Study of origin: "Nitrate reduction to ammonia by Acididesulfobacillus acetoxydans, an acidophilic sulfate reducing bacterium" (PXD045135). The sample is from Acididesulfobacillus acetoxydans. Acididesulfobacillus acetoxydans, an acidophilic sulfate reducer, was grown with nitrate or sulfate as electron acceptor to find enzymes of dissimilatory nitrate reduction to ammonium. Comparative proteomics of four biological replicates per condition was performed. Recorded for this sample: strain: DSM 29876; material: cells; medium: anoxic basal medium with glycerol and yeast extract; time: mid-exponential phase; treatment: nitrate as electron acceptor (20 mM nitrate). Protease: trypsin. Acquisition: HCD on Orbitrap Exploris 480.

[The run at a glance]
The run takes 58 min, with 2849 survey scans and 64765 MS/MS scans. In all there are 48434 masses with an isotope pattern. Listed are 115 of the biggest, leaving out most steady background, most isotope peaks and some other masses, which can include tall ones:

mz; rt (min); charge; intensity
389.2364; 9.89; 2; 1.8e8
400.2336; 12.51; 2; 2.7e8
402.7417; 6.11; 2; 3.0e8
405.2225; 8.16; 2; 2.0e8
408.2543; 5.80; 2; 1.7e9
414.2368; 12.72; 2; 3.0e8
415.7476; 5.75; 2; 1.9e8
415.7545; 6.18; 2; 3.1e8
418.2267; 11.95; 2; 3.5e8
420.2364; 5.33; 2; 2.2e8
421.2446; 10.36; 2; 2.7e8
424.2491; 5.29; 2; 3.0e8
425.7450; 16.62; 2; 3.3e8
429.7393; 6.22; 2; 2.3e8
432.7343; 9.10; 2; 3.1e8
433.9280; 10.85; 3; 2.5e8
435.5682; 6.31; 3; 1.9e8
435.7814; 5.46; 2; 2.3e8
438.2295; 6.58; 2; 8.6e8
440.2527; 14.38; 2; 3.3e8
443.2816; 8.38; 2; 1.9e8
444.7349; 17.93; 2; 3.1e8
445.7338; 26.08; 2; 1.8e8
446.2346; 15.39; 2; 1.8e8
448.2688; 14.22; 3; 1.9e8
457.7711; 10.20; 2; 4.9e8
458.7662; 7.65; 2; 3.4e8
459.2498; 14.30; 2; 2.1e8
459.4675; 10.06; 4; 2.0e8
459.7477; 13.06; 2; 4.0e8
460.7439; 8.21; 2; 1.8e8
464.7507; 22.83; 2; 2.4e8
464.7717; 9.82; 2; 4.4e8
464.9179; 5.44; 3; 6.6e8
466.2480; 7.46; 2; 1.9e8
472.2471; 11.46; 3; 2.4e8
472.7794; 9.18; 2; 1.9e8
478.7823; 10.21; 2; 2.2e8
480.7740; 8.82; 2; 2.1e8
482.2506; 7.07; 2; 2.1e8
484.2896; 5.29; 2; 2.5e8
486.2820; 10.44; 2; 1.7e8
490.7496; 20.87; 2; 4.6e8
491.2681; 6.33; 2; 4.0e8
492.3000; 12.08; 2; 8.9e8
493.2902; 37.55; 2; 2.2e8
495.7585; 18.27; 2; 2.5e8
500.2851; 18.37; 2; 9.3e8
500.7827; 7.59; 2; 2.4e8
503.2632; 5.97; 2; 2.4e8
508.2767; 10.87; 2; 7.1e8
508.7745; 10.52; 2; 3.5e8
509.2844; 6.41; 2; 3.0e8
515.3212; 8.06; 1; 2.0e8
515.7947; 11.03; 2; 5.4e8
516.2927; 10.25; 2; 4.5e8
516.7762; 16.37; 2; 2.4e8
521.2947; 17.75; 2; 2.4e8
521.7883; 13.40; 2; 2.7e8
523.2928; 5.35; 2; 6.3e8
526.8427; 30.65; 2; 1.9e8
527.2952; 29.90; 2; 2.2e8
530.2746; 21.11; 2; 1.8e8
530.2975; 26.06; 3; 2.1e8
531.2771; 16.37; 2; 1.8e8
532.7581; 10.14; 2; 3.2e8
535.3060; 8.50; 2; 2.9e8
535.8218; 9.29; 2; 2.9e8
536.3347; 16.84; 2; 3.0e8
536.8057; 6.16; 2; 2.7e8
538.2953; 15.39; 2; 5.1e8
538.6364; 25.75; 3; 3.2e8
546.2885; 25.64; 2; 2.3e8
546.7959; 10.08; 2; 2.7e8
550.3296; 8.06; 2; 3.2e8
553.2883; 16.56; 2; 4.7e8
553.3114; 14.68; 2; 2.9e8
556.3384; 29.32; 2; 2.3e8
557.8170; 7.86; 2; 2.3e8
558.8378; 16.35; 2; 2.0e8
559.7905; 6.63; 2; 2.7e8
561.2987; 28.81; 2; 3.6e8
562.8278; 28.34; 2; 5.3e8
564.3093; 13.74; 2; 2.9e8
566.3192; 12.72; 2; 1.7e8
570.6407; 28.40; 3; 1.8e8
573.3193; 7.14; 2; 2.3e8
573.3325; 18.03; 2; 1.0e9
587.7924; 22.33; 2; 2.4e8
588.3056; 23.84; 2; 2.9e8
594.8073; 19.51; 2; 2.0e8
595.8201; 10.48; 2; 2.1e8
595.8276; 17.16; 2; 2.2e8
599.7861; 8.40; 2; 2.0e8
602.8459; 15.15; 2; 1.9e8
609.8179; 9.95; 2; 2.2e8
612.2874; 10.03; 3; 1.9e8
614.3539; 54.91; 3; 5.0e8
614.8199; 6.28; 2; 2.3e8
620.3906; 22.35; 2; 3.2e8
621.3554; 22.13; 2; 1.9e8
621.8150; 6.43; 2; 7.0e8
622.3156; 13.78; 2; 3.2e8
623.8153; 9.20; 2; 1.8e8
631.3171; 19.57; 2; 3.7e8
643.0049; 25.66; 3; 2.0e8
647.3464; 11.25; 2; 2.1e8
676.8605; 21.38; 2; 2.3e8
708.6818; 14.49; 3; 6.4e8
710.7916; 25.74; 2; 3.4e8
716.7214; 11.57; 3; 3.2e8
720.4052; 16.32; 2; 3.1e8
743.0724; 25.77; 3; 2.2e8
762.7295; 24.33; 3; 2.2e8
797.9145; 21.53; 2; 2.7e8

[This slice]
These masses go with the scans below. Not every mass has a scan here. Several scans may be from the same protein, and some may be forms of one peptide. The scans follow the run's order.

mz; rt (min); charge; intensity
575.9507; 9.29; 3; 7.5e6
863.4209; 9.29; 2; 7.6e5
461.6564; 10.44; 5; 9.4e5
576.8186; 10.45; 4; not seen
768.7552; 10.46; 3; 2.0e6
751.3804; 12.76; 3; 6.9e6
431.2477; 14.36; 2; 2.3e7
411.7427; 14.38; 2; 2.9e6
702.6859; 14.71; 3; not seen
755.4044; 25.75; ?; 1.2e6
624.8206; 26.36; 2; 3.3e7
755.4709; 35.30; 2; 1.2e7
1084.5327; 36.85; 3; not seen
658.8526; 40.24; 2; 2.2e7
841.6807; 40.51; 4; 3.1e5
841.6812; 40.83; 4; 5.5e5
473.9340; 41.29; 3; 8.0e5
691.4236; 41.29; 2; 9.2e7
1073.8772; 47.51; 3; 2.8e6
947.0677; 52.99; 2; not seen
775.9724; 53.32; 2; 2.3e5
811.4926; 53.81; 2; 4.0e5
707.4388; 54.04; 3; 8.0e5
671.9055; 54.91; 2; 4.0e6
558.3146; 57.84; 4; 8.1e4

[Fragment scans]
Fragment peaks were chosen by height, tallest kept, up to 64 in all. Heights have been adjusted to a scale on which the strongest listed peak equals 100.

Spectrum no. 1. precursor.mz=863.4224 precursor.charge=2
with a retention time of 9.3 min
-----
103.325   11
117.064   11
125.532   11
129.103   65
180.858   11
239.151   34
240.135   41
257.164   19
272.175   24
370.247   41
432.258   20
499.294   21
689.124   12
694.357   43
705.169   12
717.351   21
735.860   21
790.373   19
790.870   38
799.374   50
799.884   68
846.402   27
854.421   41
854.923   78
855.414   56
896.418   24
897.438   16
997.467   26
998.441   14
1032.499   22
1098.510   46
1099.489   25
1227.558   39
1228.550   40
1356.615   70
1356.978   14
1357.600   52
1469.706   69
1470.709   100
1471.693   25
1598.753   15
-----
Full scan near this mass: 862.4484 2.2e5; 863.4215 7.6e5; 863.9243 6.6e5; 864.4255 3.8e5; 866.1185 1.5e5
Best candidate: KQIEETTSDFDREK
P(correct): 0.99
Protein: Chaperonin GroEL (groEL, A0A8S0XW11)
Fragment assignments: y(1)-H2O = 129.10 | b(2)-H2O = 239.15 | b(2)-NH3 = 240.14 | b(2) = 257.16 | b(3) = 370.25 | y(3) = 432.26 | b(4) = 499.29 | y(5) = 694.36 | b(12)-NH3 2+ = 717.35 | b(13) 2+ = 790.37 | y(13)-NH3 2+ = 790.87 | y(13) 2+ = 799.37 | prec-H2O 2+ = 854.42 | prec-NH3 2+ = 854.92 | y(7) = 896.42 | y(8) = 997.47 | b(9) = 1032.50 | y(9) = 1098.51 | y(10) = 1227.56 | y(11) = 1356.62 | y(12) = 1469.71 | y(12) iso1 = 1470.71

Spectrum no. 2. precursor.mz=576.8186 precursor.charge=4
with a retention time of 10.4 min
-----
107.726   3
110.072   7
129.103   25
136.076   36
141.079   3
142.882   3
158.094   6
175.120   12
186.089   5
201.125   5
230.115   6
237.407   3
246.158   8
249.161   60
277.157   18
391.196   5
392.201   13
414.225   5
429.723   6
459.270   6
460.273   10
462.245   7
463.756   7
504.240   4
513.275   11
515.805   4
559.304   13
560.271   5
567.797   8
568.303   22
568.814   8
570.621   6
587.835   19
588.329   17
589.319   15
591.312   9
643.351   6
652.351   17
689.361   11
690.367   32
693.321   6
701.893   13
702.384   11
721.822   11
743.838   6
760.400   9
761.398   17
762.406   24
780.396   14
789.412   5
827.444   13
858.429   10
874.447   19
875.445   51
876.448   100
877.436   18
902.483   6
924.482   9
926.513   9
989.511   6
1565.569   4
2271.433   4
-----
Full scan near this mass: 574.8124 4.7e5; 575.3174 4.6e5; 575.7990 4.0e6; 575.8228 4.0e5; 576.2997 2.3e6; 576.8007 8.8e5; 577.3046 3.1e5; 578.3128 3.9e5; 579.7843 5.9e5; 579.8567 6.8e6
Best candidate: VTKEETTIVEGSGQTAEIKKR
P(correct): 0.90
Protein: Chaperonin GroEL (groEL, A0A8S0XW11)
Fragment assignments: y(1)-NH3 = 158.09 | y(1) = 175.12 | b(2) = 201.13 | y(9) 2+ = 515.81 | y(11) 2+ = 587.84 | y(12)-H2O 2+ = 643.35 | y(12) 2+ = 652.35 | y(13) 2+ = 701.89 | b(7) = 789.41 | b(8) = 902.48
Further peaks fit a co-eluting peptide: YINATEGGAVR [z=2] - b(2) = 277.16 | y(5) = 459.27 | y(7) = 689.36 | y(8) = 760.40 | y(9) = 874.45

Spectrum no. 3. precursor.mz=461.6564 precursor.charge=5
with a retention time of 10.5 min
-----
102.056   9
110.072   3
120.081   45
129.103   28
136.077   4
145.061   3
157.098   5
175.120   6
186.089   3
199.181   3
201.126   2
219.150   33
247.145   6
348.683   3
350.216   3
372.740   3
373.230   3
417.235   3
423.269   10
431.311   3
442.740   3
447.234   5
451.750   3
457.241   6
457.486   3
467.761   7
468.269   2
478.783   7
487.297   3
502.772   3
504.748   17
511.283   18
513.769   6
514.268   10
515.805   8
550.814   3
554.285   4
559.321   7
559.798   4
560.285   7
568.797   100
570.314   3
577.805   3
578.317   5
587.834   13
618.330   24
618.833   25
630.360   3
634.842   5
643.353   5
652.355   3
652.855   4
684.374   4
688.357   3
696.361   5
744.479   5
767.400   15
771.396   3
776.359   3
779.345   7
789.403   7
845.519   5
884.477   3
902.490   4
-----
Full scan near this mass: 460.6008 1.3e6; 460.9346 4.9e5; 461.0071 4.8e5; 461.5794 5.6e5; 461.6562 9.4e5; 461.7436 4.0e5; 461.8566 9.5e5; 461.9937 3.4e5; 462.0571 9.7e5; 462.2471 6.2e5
The same neutral mass as scan 2, at another charge and at about the same time. The peaks in common include that scan's b(2), b(7), b(8), y(1), y(9) 2+, y(11) 2+ and y(12) 2+.
Best candidate: VTKEETTIVEGSGQTAEIKKR
P(correct): 0.99
Protein: Chaperonin GroEL (groEL, A0A8S0XW11)
Fragment assignments: Imm-E = 102.06 | y(1) = 175.12 | b(2) = 201.13 | y(6) 2+ = 372.74 | y(7) 2+ = 423.27 | y(3) = 431.31 | b(8)-H2O 2+ = 442.74 | b(8) 2+ = 451.75 | y(13) 3+ = 468.27 | y(8)-NH3 2+ = 478.78 | y(8) 2+ = 487.30 | y(9) 2+ = 515.81 | y(10)-NH3 2+ = 550.81 | y(10) 2+ = 559.32 | y(11) 2+ = 587.83 | y(12)-H2O 2+ = 643.35 | y(12) 2+ = 652.36 | y(12) 2+ iso1 = 652.86 | b(6) = 688.36 | y(6) = 744.48 | b(7)-H2O = 771.40 | b(7) = 789.40 | y(7) = 845.52 | b(8)-H2O = 884.48 | b(8) = 902.49

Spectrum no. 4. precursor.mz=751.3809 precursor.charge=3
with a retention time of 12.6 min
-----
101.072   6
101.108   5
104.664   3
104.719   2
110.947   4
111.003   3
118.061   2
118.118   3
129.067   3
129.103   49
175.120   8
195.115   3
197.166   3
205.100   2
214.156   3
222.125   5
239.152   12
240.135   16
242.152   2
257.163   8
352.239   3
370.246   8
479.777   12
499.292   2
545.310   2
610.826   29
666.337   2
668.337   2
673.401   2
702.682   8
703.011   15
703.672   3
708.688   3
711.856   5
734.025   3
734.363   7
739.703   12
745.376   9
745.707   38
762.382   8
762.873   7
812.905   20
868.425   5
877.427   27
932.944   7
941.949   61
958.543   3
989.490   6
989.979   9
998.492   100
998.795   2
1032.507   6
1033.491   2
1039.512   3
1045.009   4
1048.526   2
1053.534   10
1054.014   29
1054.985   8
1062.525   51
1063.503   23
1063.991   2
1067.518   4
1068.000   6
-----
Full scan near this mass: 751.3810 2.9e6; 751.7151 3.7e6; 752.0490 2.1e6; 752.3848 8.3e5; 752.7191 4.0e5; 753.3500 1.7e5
Relative to scan 1, this peptide measures about 526.29 Da heavier. Shared peaks include scan 1's b(2), b(3) and b(4). Moved by the same mass, divided by the ion's charge: that scan's y(3) to 958.54 (y(7) here), y(13) 2+ to 1062.53 (y(17) 2+ here).
Best candidate: KQIEETTSDFDREKLQER
P(correct): 0.99
Protein: Chaperonin GroEL (groEL, A0A8S0XW11)
Fragment assignments: Imm-Q = 101.07 | a(1) = 101.11 | y(1) = 175.12 | QI-CO internal = 214.16 | b(2)-H2O = 239.15 | b(2)-NH3 = 240.14 | QI internal = 242.15 | b(2) = 257.16 | b(3)-H2O = 352.24 | b(3) = 370.25 | y(7) 2+ = 479.78 | b(4) = 499.29 | y(4) = 545.31 | y(9) 2+ = 610.83 | y(10) 2+ = 668.34 | y(5) = 673.40 | y(17) 3+ = 708.69 | y(11) 2+ = 711.86 | prec-H2O 3+ = 745.38 | prec-NH3 3+ = 745.71 | y(12) 2+ = 762.38 | y(13) 2+ = 812.91 | y(14)-H2O 2+ = 868.43 | y(14) 2+ = 877.43 | y(15)-H2O 2+ = 932.94 | y(15) 2+ = 941.95 | y(7) = 958.54 | y(16)-H2O 2+ = 989.49 | y(16)-NH3 2+ = 989.98 | y(16) 2+ = 998.49 | b(17) 2+ = 1039.51 | y(17)-NH3 2+ = 1054.01 | y(17) 2+ = 1062.53

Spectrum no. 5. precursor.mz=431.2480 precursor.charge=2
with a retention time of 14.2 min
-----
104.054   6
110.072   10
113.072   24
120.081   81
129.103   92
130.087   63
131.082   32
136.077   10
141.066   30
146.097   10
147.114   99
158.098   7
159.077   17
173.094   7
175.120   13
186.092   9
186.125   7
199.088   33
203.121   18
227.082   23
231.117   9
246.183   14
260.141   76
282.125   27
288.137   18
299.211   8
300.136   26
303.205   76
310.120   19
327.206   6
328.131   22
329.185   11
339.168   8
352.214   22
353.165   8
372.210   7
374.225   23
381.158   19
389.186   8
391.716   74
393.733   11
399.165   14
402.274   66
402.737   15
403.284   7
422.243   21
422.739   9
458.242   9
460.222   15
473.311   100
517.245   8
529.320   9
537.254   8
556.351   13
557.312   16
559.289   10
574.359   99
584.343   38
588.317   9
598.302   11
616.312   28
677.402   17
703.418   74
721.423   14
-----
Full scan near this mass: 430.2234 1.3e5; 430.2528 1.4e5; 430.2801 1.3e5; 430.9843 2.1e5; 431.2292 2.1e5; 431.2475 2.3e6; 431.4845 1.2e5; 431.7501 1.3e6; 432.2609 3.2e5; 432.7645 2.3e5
Best candidate: GTFT(-18.01)AVGVK
P(correct): 0.80
Lower-ranked matches: other (0.20)
Protein: Chaperonin GroEL (groEL, A0A8S0XW11), if the peptide is right
Fragment assignments: Imm-F = 120.08 | y(1)-H2O = 129.10 | y(1)-NH3 = 130.09 | a(2) = 131.08 | b(2)-H2O = 141.07 | y(1) = 147.11 | b(2) = 159.08 | y(2) = 246.18 | b(3)-H2O = 288.14 | y(3) = 303.21 | AVGV internal = 327.21 | y(7) 2+ = 352.21 | b(4) = 389.19 | y(8)-H2O 2+ = 393.73 | y(4) = 402.27 | y(8) 2+ = 402.74 | prec-H2O 2+ = 422.24 | b(5) = 460.22 | y(5) = 473.31 | y(6) = 556.35 | b(6) = 559.29 | a(7) = 588.32 | b(7)-H2O = 598.30 | b(7) = 616.31 | y(7) = 703.42

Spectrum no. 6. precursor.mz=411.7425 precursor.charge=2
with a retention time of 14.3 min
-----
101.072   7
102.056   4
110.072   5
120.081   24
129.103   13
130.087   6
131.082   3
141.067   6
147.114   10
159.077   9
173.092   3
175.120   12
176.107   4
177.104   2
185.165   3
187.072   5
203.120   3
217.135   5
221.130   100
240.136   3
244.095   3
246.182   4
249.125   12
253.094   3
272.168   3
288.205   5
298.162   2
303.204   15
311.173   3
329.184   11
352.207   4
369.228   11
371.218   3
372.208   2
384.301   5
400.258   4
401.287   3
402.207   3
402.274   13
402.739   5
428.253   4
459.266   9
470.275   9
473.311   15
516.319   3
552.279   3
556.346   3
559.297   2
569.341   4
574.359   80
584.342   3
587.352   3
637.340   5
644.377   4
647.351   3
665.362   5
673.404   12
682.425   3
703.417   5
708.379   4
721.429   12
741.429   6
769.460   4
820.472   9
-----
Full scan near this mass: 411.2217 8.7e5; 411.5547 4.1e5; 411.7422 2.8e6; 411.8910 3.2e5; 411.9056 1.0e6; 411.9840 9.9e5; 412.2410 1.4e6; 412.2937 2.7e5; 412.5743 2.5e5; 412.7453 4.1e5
Best candidate: TFTAVGVK
P(correct): 0.99
Protein: Chaperonin GroEL (groEL, A0A8S0XW11)
Fragment assignments: Imm-F = 120.08 | y(1)-H2O = 129.10 | y(1)-NH3 = 130.09 | y(1) = 147.11 | TA internal = 173.09 | a(2) = 221.13 | y(2) = 246.18 | b(2) = 249.13 | y(3) = 303.20 | TAVG internal = 329.18 | y(4) = 402.27 | prec-H2O 2+ = 402.74 | y(5) = 473.31 | y(6)-H2O = 556.35 | y(6) = 574.36 | y(7)-H2O = 703.42 | y(7) = 721.43

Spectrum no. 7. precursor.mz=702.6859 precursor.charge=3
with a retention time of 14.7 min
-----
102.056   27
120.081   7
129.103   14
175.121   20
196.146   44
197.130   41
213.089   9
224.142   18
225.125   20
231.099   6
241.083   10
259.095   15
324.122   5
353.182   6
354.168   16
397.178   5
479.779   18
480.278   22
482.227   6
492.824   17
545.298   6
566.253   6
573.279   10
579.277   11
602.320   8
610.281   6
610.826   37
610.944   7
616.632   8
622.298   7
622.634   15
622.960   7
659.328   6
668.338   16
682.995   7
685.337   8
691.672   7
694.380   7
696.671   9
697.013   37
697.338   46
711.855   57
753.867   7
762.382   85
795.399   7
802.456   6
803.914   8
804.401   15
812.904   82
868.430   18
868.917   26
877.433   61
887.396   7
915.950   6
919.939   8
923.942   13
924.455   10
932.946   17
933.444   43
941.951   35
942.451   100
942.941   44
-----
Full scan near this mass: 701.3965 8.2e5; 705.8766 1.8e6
Relative to scan 4, the neutral mass is about 146.09 Da lighter. The peaks in common include that scan's y(1), y(4), y(7) 2+, y(9) 2+, y(10) 2+, y(11) 2+, y(12) 2+ and y(13) 2+.
Best candidate: QIEE(-18.01)TTSDFDREKLQER
P(correct): 0.65
Lower-ranked matches: QIE(-18.01)ETTSDFDREKLQER (0.20)
The site of the modification is ambiguous.
Protein: Chaperonin GroEL (groEL, A0A8S0XW11)
Fragment assignments, assuming the first: Imm-E = 102.06 | Imm-F = 120.08 | y(1) = 175.12 | E(-18.01)T internal = 213.09 | b(2)-H2O = 224.14 | b(2)-NH3 = 225.13 | EE(-18.01) internal = 241.08 | b(3)-H2O = 353.18 | b(3)-NH3 = 354.17 | y(7) 2+ = 479.78 | b(4) = 482.23 | y(4) = 545.30 | b(5)-NH3 = 566.25 | y(9)-NH3 2+ = 602.32 | y(9) 2+ = 610.83 | y(15) 3+ = 622.30 | y(15) 3+ iso1 = 622.63 | y(10)-H2O 2+ = 659.33 | y(10) 2+ = 668.34 | prec-H2O 3+ = 696.67 | prec-NH3 3+ = 697.01 | y(11) 2+ = 711.86 | y(12)-NH3 2+ = 753.87 | y(12) 2+ = 762.38 | y(6) = 802.46 | y(13)-NH3 2+ = 804.40 | y(13) 2+ = 812.90 | y(14) 2+ = 868.43 | y(15)-H2O 2+ = 923.94 | y(15) 2+ = 932.95

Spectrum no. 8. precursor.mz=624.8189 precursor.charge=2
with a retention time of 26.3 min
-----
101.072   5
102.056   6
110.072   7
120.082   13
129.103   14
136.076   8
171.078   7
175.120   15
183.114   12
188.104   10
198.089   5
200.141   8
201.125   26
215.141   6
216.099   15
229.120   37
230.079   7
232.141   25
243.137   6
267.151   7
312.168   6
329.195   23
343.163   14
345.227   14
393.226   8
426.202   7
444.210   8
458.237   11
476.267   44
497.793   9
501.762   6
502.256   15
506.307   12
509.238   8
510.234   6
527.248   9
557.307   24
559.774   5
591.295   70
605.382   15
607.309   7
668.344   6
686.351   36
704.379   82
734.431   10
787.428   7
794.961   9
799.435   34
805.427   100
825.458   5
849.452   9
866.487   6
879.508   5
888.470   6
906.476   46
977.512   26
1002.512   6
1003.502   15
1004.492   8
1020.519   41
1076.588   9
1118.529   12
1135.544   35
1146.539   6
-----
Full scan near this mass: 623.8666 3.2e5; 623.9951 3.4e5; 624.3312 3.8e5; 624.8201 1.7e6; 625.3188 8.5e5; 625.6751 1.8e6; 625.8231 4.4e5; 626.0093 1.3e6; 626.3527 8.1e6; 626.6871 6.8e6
Best candidate: LDNTTLDMLGR
P(correct): 0.99
Protein: Chaperonin GroEL (groEL, A0A8S0XW11)
Fragment assignments: y(1) = 175.12 | NT-CO internal = 188.10 | NT-H2O internal = 198.09 | a(2) = 201.13 | TL internal = 215.14 | NT internal = 216.10 | b(2) = 229.12 | DN internal = 230.08 | y(2) = 232.14 | b(3) = 343.16 | y(3) = 345.23 | b(4)-H2O = 426.20 | b(4) = 444.21 | y(4) = 476.27 | y(9)-H2O 2+ = 501.76 | b(5)-H2O = 527.25 | y(5) = 591.30 | y(6) = 704.38 | y(7) = 805.43 | y(8)-H2O = 888.47 | y(8) = 906.48 | y(9)-H2O = 1002.51 | y(9)-NH3 = 1003.50 | y(9) = 1020.52 | y(10)-NH3 = 1118.53 | y(10) = 1135.54
Further peaks fit a co-eluting peptide: AIHALVEDQVLEVEPGR [z=3] - y(3) = 329.20 | b(4) = 393.23 | y(4) = 458.24 | y(5) = 557.31 | b(6) = 605.38 | y(6) = 686.35 | y(7) = 799.44 | b(8) = 849.45 | b(9) = 977.51

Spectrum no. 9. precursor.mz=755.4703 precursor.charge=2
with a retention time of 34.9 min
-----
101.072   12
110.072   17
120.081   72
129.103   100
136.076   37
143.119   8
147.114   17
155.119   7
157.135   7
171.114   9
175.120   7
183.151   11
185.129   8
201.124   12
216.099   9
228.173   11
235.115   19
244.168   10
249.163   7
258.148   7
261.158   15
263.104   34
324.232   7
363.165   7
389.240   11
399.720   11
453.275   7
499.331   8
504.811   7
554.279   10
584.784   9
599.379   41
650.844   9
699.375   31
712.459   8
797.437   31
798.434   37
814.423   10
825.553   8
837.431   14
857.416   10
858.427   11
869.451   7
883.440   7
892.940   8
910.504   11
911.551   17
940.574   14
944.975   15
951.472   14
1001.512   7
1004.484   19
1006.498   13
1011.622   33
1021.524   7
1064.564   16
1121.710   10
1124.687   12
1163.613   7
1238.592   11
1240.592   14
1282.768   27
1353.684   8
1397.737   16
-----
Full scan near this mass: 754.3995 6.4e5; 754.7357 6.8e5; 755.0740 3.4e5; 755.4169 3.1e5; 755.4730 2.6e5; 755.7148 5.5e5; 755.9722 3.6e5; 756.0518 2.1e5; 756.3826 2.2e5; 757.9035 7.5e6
Best candidate: KVSAIADILPILEK
P(correct): 0.99
Protein: Chaperonin GroEL (groEL, A0A8S0XW11)
Fragment assignments: y(1)-H2O = 129.10 | y(1) = 147.11 | b(2) = 228.17 | y(2)-H2O = 258.15 | ILP internal = 324.23 | y(3) = 389.24 | PILE internal = 453.28 | b(5) = 499.33 | b(10) 2+ = 504.81 | y(5) = 599.38 | y(6) = 712.46 | y(7) = 825.55 | b(9) = 911.55 | y(8) = 940.57 | y(9) = 1011.62 | b(11) = 1121.71 | y(10) = 1124.69 | y(12) = 1282.77
Further peaks fit a co-eluting peptide: RLQDETGGFYALIPTAFHPK [z=3] - y(2) = 244.17 | y(7) = 797.44 | b(8) = 857.42 | b(9) = 1004.48 | b(11) = 1238.59

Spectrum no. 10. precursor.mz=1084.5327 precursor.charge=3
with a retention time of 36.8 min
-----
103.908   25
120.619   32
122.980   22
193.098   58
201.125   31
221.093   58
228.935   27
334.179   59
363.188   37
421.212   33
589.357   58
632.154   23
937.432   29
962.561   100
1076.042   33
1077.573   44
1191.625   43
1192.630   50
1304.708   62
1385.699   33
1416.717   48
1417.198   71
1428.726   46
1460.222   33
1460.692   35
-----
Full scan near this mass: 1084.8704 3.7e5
Best candidate: GYISPYM(+15.99)ITDTDKM(+15.99)EAVLNDPYILITDK
P(correct): 0.90
Protein: Chaperonin GroEL (groEL, A0A8S0XW11)
Fragment assignments: a(2) = 193.10 | IS internal = 201.13 | b(2) = 221.09 | b(3) = 334.18 | y(3) = 363.19 | b(4) = 421.21 | y(5) = 589.36 | y(8) = 962.56 | y(9) = 1077.57 | y(10) = 1191.63 | y(10) iso1 = 1192.63 | y(11) = 1304.71

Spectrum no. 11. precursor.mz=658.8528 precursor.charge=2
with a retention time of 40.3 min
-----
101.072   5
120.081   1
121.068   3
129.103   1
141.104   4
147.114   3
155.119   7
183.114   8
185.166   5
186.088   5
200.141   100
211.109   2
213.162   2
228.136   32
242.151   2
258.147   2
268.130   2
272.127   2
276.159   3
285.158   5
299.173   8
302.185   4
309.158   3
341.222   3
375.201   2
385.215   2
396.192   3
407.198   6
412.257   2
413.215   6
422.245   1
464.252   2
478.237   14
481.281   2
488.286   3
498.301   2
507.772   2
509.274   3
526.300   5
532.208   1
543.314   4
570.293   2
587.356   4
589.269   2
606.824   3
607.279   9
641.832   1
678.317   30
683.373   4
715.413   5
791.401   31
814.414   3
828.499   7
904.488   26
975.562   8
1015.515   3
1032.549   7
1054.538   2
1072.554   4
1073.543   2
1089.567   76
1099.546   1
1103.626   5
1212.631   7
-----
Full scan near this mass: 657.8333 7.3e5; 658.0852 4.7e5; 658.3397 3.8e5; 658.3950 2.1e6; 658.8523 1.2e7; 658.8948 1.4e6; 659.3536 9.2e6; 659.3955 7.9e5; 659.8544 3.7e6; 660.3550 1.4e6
Best candidate: NIGQLIAEAMEK
P(correct): 0.99
Protein: Chaperonin GroEL (groEL, A0A8S0XW11)
Fragment assignments: Imm-Q = 101.07 | y(1)-H2O = 129.10 | y(1) = 147.11 | GQ internal = 186.09 | a(2) = 200.14 | b(2)-NH3 = 211.11 | b(2) = 228.14 | QL internal = 242.15 | y(2)-H2O = 258.15 | b(3)-NH3 = 268.13 | AEA internal = 272.13 | y(2) = 276.16 | b(3) = 285.16 | IGQ internal = 299.17 | b(4)-NH3 = 396.19 | y(3) = 407.20 | IGQL internal = 412.26 | b(4) = 413.22 | y(4) = 478.24 | y(9)-H2O 2+ = 507.77 | b(5)-NH3 = 509.27 | b(5) = 526.30 | y(5)-H2O = 589.27 | y(5) = 607.28 | y(6) = 678.32 | y(7) = 791.40 | y(8) = 904.49 | y(9)-NH3 = 1015.52 | y(9) = 1032.55 | y(10) = 1089.57
Further peaks fit a co-eluting peptide: VLQFLQVLAER [z=2] - b(2) = 213.16 | b(3) = 341.22 | y(3) = 375.20 | y(4) = 488.29 | y(5) = 587.36 | y(6) = 715.41 | b(7) = 828.50 | y(8) = 975.56 | y(9) = 1103.63

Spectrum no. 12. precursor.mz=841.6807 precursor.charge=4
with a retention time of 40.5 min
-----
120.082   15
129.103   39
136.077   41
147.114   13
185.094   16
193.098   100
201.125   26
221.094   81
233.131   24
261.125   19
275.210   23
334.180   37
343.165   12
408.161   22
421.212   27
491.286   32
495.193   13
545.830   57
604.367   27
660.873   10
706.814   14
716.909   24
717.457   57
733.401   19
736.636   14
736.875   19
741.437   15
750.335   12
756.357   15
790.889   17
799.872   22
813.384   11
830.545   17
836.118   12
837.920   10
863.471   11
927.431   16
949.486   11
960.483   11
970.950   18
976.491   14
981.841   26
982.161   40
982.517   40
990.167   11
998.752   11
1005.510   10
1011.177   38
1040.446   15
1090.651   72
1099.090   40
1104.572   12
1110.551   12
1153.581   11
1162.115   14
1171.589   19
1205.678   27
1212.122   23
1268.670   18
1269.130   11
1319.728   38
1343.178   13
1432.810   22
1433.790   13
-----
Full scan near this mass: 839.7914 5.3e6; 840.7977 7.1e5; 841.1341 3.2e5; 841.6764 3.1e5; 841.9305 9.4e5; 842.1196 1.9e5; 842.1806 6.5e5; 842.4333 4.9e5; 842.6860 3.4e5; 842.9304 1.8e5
Relative to scan 10, this peptide measures about 112.12 Da heavier. Shared peaks include that scan's b(2), b(3) and b(4).
Best candidate: GYISPYM(+15.99)ITDTDKMEAVLNDPYILITDKK
P(correct): 0.95
Lower-ranked matches: GYISPYMITDTDKM(+15.99)EAVLNDPYILITDKK (0.05)
The site of the modification is ambiguous.
Protein: Chaperonin GroEL (groEL, A0A8S0XW11)
Fragment assignments, assuming the first: y(1)-H2O = 129.10 | Imm-Y = 136.08 | y(1) = 147.11 | SP internal = 185.09 | a(2) = 193.10 | IS internal = 201.13 | b(2) = 221.09 | PY-CO internal = 233.13 | PY internal = 261.13 | y(2) = 275.21 | b(3) = 334.18 | LND internal = 343.17 | PYM(+15.99) internal = 408.16 | b(4) = 421.21 | y(4) = 491.29 | SPYM(+15.99) internal = 495.19 | y(9) 2+ = 545.83 | y(5) = 604.37 | y(12) 2+ = 716.91 | y(6) = 717.46 | y(7) = 830.55 | y(24) 3+ = 949.49 | y(25) 3+ = 981.84 | y(9) = 1090.65 | y(10) = 1205.68 | y(21) 2+ = 1212.12 | y(22) 2+ = 1268.67 | y(11) = 1319.73 | y(12) = 1432.81

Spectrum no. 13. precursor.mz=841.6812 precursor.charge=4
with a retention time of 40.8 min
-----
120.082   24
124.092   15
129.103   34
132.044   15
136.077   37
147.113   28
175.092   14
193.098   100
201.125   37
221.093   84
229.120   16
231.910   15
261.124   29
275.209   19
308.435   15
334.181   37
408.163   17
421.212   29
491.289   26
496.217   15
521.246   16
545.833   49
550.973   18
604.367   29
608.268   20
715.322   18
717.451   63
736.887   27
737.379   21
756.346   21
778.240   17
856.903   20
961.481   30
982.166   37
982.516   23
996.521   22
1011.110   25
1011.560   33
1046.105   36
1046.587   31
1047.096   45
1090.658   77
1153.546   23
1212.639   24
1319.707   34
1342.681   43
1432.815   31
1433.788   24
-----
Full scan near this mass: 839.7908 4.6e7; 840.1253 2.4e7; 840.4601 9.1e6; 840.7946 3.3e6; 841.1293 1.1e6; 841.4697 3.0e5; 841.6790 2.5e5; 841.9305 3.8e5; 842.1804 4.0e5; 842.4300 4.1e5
Best candidate: GYISPYMITDTDKM(+15.99)EAVLNDPYILITDKK
P(correct): 0.45
Lower-ranked matches: GYISPYM(+15.99)ITDTDKMEAVLNDPYILITDKK (0.45)
The site of the modification is ambiguous.
Protein: Chaperonin GroEL (groEL, A0A8S0XW11)
Fragment assignments, assuming the first: y(1)-H2O = 129.10 | Imm-Y = 136.08 | y(1) = 147.11 | a(2) = 193.10 | IS internal = 201.13 | b(2) = 221.09 | PY internal = 261.12 | y(2) = 275.21 | b(3) = 334.18 | b(4) = 421.21 | y(4) = 491.29 | y(9) 2+ = 545.83 | y(5) = 604.37 | y(6) = 717.45 | y(9) = 1090.66 | y(11) = 1319.71 | y(12) = 1432.82

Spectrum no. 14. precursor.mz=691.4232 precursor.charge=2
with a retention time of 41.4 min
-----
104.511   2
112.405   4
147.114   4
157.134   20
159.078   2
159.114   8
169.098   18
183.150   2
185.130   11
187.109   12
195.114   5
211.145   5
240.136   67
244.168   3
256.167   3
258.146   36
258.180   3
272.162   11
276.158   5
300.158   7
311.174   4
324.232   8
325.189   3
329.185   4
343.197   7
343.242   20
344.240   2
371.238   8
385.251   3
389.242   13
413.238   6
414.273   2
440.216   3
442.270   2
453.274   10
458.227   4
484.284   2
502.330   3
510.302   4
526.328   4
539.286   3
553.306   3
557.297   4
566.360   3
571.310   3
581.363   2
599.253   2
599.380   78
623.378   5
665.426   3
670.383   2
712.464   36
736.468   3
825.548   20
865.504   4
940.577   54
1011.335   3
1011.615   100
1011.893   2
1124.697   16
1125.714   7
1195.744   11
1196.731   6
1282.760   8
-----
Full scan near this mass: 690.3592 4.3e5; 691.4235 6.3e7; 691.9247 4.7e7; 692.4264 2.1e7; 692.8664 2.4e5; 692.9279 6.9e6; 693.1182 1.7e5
Relative to scan 9, this peptide measures about 128.09 Da lighter. Recurring here: scan 9's y(3), y(5), y(6), y(7), y(8), y(9), y(10) and y(12).
Best candidate: VSAIADILPILEK
P(correct): 0.99
Protein: Chaperonin GroEL (groEL, A0A8S0XW11)
Fragment assignments: y(1) = 147.11 | AI-CO internal = 157.13 | SA internal = 159.08 | a(2) = 159.11 | b(2)-H2O = 169.10 | LP-CO internal = 183.15 | AI internal = 185.13 | b(2) = 187.11 | LP internal = 211.15 | b(3)-H2O = 240.14 | AIA internal = 256.17 | b(3) = 258.15 | SAI internal = 272.16 | y(2) = 276.16 | IAD internal = 300.16 | ILP internal = 324.23 | SAIA internal = 343.20 | y(3) = 389.24 | a(5) = 414.27 | b(5) = 442.27 | PILE internal = 453.27 | y(4) = 502.33 | b(6)-H2O = 539.29 | b(6) = 557.30 | y(5)-H2O = 581.36 | y(5) = 599.38 | b(7) = 670.38 | y(6) = 712.46 | y(7) = 825.55 | y(8) = 940.58 | y(9) = 1011.62 | y(10) = 1124.70 | y(11) = 1195.74 | y(12) = 1282.76

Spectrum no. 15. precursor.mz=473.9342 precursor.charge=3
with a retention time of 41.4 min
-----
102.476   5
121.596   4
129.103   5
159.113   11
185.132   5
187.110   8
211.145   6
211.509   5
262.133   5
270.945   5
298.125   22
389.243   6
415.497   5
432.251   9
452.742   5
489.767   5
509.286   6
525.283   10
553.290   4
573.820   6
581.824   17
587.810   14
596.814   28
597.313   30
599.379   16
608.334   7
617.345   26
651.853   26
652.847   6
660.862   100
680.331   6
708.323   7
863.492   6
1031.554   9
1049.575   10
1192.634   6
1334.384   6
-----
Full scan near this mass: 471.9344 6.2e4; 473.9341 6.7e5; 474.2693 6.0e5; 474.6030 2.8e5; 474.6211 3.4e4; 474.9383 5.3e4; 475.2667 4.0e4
Best candidate: no confident match

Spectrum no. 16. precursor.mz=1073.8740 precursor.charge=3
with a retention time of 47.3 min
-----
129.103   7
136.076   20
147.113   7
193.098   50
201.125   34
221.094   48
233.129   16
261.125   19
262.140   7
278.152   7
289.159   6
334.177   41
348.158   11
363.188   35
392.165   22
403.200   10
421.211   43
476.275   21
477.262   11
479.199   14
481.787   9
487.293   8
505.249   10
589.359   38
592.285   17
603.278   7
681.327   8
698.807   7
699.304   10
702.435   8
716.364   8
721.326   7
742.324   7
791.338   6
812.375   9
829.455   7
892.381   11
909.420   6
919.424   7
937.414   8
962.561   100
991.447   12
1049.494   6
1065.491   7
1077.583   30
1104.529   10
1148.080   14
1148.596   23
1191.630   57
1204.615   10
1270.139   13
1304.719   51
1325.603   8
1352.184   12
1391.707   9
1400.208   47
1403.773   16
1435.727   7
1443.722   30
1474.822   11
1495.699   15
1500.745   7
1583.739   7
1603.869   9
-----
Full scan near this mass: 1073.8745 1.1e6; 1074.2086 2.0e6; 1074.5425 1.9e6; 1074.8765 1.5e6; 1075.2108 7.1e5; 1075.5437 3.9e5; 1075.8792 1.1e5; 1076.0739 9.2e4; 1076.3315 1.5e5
Compared with scan 10, this peptide measures about 31.98 Da lighter. The peaks in common include scan 10's b(3), b(4), y(3), y(5), y(8), y(9), y(10) and y(11).
Best candidate: GYISPYMITDTDKMEAVLNDPYILITDK
P(correct): 0.99
Protein: Chaperonin GroEL (groEL, A0A8S0XW11)
Fragment assignments: y(1)-H2O = 129.10 | Imm-Y = 136.08 | y(1) = 147.11 | a(2) = 193.10 | IS internal = 201.13 | b(2) = 221.09 | PY-CO internal = 233.13 | PY internal = 261.13 | y(2) = 262.14 | b(3) = 334.18 | SPY internal = 348.16 | y(3) = 363.19 | PYM internal = 392.17 | b(4)-H2O = 403.20 | b(4) = 421.21 | y(4) = 476.28 | SPYM internal = 479.20 | y(8) 2+ = 481.79 | PYIL internal = 487.29 | PYMI internal = 505.25 | y(5) = 589.36 | b(6) = 681.33 | y(6) = 702.44 | PYMITD internal = 721.33 | b(7) = 812.38 | y(8) = 962.56 | y(9) = 1077.58 | y(20) 2+ = 1148.08 | y(10) = 1191.63 | y(21) 2+ = 1204.62 | y(22) 2+ = 1270.14 | y(11) = 1304.72 | y(24)-NH3 2+ = 1391.71 | y(24) 2+ = 1400.21 | y(12) = 1403.77 | y(25) 2+ = 1443.72 | y(13) = 1474.82 | y(14) = 1603.87

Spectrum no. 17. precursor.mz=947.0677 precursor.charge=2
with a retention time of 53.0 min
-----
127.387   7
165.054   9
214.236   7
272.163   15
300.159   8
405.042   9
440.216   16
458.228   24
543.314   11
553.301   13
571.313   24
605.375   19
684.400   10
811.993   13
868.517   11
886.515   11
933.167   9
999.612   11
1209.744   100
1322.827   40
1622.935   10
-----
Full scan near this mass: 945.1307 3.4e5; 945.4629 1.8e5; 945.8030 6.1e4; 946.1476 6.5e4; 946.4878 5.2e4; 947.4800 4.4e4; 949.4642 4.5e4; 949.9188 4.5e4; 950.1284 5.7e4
Best candidate: SAIADILPILEKVVQAGR
P(correct): 0.90
Protein: Chaperonin GroEL (groEL, A0A8S0XW11)
Fragment assignments: b(3) = 272.16 | IAD internal = 300.16 | b(5)-H2O = 440.22 | b(5) = 458.23 | b(6)-H2O = 553.30 | b(6) = 571.31 | y(11) 2+ = 605.38 | b(7) = 684.40 | y(8) = 886.52 | y(9) = 999.61 | y(11) = 1209.74 | y(12) = 1322.83

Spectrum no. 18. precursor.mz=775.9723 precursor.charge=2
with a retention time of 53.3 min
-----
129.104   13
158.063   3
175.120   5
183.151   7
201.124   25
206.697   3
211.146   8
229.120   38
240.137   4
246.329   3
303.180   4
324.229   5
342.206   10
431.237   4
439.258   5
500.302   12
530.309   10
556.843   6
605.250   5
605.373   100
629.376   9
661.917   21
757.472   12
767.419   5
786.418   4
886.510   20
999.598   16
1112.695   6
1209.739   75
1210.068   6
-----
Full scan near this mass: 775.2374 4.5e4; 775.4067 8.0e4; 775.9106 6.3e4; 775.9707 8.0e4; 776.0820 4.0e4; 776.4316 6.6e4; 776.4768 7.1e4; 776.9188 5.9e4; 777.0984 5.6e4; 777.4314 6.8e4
Against scan 17, the neutral mass is about 342.19 Da lighter. Recurring here: scan 17's y(8), y(9), y(11) and y(11) 2+. Shifted by that mass: that scan's b(6) to 229.12 (b(2) here), b(7) to 342.21 (b(3) here).
Best candidate: DILPILEKVVQAGR
P(correct): 0.99
Protein: Chaperonin GroEL (groEL, A0A8S0XW11)
Fragment assignments: y(1) = 175.12 | LP-CO internal = 183.15 | a(2) = 201.12 | LP internal = 211.15 | b(2) = 229.12 | y(3) = 303.18 | ILP internal = 324.23 | b(3) = 342.21 | y(4) = 431.24 | b(4) = 439.26 | y(9) 2+ = 500.30 | y(5) = 530.31 | y(10) 2+ = 556.84 | y(11) 2+ = 605.37 | y(6) = 629.38 | y(12) 2+ = 661.92 | y(7) = 757.47 | y(8) = 886.51 | y(9) = 999.60 | y(10) = 1112.70 | y(11) = 1209.74

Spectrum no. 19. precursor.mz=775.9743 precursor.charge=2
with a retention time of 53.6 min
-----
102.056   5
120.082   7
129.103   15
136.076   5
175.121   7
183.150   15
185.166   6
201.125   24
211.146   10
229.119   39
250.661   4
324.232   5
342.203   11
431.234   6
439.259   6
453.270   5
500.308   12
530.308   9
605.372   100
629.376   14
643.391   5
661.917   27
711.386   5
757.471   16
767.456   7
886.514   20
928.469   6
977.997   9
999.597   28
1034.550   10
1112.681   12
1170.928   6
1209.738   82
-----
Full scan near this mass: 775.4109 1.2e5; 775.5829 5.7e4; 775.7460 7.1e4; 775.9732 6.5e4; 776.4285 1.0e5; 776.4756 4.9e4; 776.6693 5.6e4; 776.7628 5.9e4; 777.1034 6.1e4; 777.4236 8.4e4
The same precursor as scan 18 and at about the same time. Recurring here: that scan's y(7), y(8), y(9), y(9) 2+, y(10), y(11), y(11) 2+ and y(12) 2+.
Best candidate: DILPILEKVVQAGR
P(correct): 0.99
Protein: Chaperonin GroEL (groEL, A0A8S0XW11)
Fragment assignments: Imm-E = 102.06 | y(1) = 175.12 | LP-CO internal = 183.15 | a(2) = 201.13 | LP internal = 211.15 | b(2) = 229.12 | ILP internal = 324.23 | b(3) = 342.20 | y(4) = 431.23 | b(4) = 439.26 | b(8)-NH3 2+ = 453.27 | y(9) 2+ = 500.31 | y(5) = 530.31 | y(11) 2+ = 605.37 | y(6) = 629.38 | y(12) 2+ = 661.92 | y(7) = 757.47 | prec-NH3 2+ = 767.46 | y(8) = 886.51 | y(9) = 999.60 | y(10) = 1112.68 | y(11) = 1209.74

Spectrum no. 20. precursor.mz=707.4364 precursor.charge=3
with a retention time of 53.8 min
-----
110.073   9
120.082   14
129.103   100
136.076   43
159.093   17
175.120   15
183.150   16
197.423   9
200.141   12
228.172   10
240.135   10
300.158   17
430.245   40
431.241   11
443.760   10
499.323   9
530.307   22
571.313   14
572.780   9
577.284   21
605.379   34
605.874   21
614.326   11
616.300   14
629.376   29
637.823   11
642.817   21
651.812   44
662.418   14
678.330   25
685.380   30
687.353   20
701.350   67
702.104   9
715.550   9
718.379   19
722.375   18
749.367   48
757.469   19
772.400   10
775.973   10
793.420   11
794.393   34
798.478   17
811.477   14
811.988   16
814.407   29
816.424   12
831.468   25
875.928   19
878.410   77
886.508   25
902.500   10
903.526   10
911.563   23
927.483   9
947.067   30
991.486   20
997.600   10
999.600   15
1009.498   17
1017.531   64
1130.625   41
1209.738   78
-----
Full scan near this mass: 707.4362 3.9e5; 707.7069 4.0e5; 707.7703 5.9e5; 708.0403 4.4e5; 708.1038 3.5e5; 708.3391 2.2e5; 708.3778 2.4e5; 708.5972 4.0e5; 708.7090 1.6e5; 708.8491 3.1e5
Relative to scan 17, this peptide measures about 227.17 Da heavier. Recurring here: scan 17's y(8), y(9), y(11) and y(11) 2+. Moved by the same mass: that scan's b(3) to 499.32 (b(5) here), b(5) to 685.38 (b(7) here), b(6) to 798.48 (b(8) here), b(7) to 911.56 (b(9) here).
Best candidate: KVSAIADILPILEKVVQAGR
P(correct): 0.99
Protein: Chaperonin GroEL (groEL, A0A8S0XW11)
Fragment assignments: y(1) = 175.12 | b(2) = 228.17 | IAD internal = 300.16 | y(4) = 431.24 | y(8) 2+ = 443.76 | b(5) = 499.32 | y(5) = 530.31 | y(11) 2+ = 605.38 | y(6) = 629.38 | b(7) = 685.38 | y(7) = 757.47 | y(14) 2+ = 775.97 | b(8) = 798.48 | y(15) 2+ = 811.48 | y(8) = 886.51 | b(9) = 911.56 | y(18) 2+ = 947.07 | y(9) = 999.60 | y(11) = 1209.74

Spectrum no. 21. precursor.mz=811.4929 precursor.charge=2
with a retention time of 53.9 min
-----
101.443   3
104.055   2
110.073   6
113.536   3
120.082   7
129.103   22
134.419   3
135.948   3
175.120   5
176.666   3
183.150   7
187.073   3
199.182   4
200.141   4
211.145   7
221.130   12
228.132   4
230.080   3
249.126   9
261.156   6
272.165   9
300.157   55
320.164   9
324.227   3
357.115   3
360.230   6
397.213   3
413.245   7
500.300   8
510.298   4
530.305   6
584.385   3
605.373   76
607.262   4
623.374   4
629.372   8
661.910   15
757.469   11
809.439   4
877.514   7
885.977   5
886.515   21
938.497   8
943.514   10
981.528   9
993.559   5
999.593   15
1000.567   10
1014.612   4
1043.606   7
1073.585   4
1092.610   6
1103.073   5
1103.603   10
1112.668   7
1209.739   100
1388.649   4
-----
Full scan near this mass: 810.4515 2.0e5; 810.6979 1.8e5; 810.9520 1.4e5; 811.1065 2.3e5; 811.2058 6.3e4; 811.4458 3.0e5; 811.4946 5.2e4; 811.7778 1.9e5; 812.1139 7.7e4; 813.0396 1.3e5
Relative to scan 19, this peptide measures about 71.04 Da heavier. The peaks in common include that scan's y(7), y(8), y(9), y(9) 2+, y(10), y(11), y(11) 2+ and y(12) 2+. Shifted by that mass: scan 19's b(2) to 300.16 (b(3) here), b(3) to 413.25 (b(4) here), b(4) to 510.30 (b(5) here).
Best candidate: ADILPILEKVVQAGR
P(correct): 0.99
Protein: Chaperonin GroEL (groEL, A0A8S0XW11)
Fragment assignments: y(1) = 175.12 | LP-CO internal = 183.15 | b(2) = 187.07 | LP internal = 211.15 | a(3) = 272.17 | b(3) = 300.16 | ILP internal = 324.23 | b(4) = 413.25 | y(9) 2+ = 500.30 | b(5) = 510.30 | y(5) = 530.31 | y(11) 2+ = 605.37 | b(6) = 623.37 | y(6) = 629.37 | y(12) 2+ = 661.91 | y(7) = 757.47 | y(8) = 886.52 | y(9) = 999.59 | y(10) = 1112.67 | y(11) = 1209.74

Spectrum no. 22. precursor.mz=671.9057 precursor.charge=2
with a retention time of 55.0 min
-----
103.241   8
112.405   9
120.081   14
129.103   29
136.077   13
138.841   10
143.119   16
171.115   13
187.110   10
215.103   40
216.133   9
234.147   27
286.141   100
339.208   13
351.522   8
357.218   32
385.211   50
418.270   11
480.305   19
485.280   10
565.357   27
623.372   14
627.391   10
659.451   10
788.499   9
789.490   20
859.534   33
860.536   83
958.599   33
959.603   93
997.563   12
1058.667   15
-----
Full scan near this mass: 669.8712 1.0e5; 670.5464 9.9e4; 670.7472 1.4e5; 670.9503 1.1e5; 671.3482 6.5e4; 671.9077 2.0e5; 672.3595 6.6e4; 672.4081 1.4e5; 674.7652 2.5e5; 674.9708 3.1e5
Best candidate: VDAVVAELKAISK
P(correct): 0.99
Protein: Chaperonin GroEL (groEL, A0A8S0XW11)
Fragment assignments: y(1)-H2O = 129.10 | AV-CO internal = 143.12 | AV internal = 171.12 | a(2) = 187.11 | b(2) = 215.10 | y(2)-H2O = 216.13 | y(2) = 234.15 | b(3) = 286.14 | a(4) = 357.22 | b(4) = 385.21 | y(4) = 418.27 | y(6) = 659.45 | y(7) = 788.50 | y(8) = 859.53 | y(9) = 958.60

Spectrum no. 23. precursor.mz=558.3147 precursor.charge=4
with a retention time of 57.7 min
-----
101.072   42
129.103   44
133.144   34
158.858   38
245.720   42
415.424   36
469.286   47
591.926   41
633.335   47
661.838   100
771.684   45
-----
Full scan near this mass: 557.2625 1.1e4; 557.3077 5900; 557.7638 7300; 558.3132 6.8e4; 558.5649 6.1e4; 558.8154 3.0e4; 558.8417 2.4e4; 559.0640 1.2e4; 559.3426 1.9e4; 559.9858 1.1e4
Best candidate: LAGGVAVIQVGAATETEMKEKK
P(correct): 0.60
Lower-ranked matches: other (0.40)
Protein: Chaperonin GroEL (groEL, A0A8S0XW11), if the peptide is right
Fragment assignments: Imm-Q = 101.07 | y(1)-H2O = 129.10 | b(6) = 469.29 | y(11) 2+ = 633.34 | y(12) 2+ = 661.84

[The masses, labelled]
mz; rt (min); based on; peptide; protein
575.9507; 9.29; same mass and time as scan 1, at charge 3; KQIEETTSDFDREK; groEL
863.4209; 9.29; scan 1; KQIEETTSDFDREK; groEL
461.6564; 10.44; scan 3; VTKEETTIVEGSGQTAEIKKR; groEL
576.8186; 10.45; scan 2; VTKEETTIVEGSGQTAEIKKR; groEL
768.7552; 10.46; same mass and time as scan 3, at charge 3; VTKEETTIVEGSGQTAEIKKR; groEL
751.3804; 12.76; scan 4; KQIEETTSDFDREKLQER; groEL
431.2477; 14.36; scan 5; GTFT(-18.01)AVGVK (uncertain); groEL, if the peptide is right
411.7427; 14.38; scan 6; TFTAVGVK; groEL
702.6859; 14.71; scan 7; QIEE(-18.01)TTSDFDREKLQER (site uncertain); groEL
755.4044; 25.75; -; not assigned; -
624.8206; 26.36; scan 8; LDNTTLDMLGR; groEL
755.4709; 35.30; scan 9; KVSAIADILPILEK; groEL
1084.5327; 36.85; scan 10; GYISPYM(+15.99)ITDTDKM(+15.99)EAVLNDPYILITDK; groEL
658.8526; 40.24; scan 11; NIGQLIAEAMEK; groEL
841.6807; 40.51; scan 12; GYISPYM(+15.99)ITDTDKMEAVLNDPYILITDKK (site uncertain); groEL
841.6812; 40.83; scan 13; GYISPYMITDTDKM(+15.99)EAVLNDPYILITDKK (site uncertain); groEL
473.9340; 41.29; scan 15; not assigned; -
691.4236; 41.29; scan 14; VSAIADILPILEK; groEL
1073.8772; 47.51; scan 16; GYISPYMITDTDKMEAVLNDPYILITDK; groEL
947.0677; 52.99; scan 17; SAIADILPILEKVVQAGR; groEL
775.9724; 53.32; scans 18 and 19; DILPILEKVVQAGR; groEL
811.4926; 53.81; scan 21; ADILPILEKVVQAGR; groEL
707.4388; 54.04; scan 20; KVSAIADILPILEKVVQAGR; groEL
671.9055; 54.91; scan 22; VDAVVAELKAISK; groEL
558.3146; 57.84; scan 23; LAGGVAVIQVGAATETEMKEKK (uncertain); groEL, if the peptide is right

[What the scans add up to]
- Scans 1, 2, 3, 4, 6, 7, 8, 9, 10, 11, 12, 13, 14, 16, 17, 18, 19, 20, 21 and 22: 16 peptides of Chaperonin GroEL (groEL, A0A8S0XW11). These scans cover residues 123-135, 155-166, 196-243, 268-275, 307-317, 323-343 and 349-366 of its 546 residues. Scans 5 and 23 may belong here too.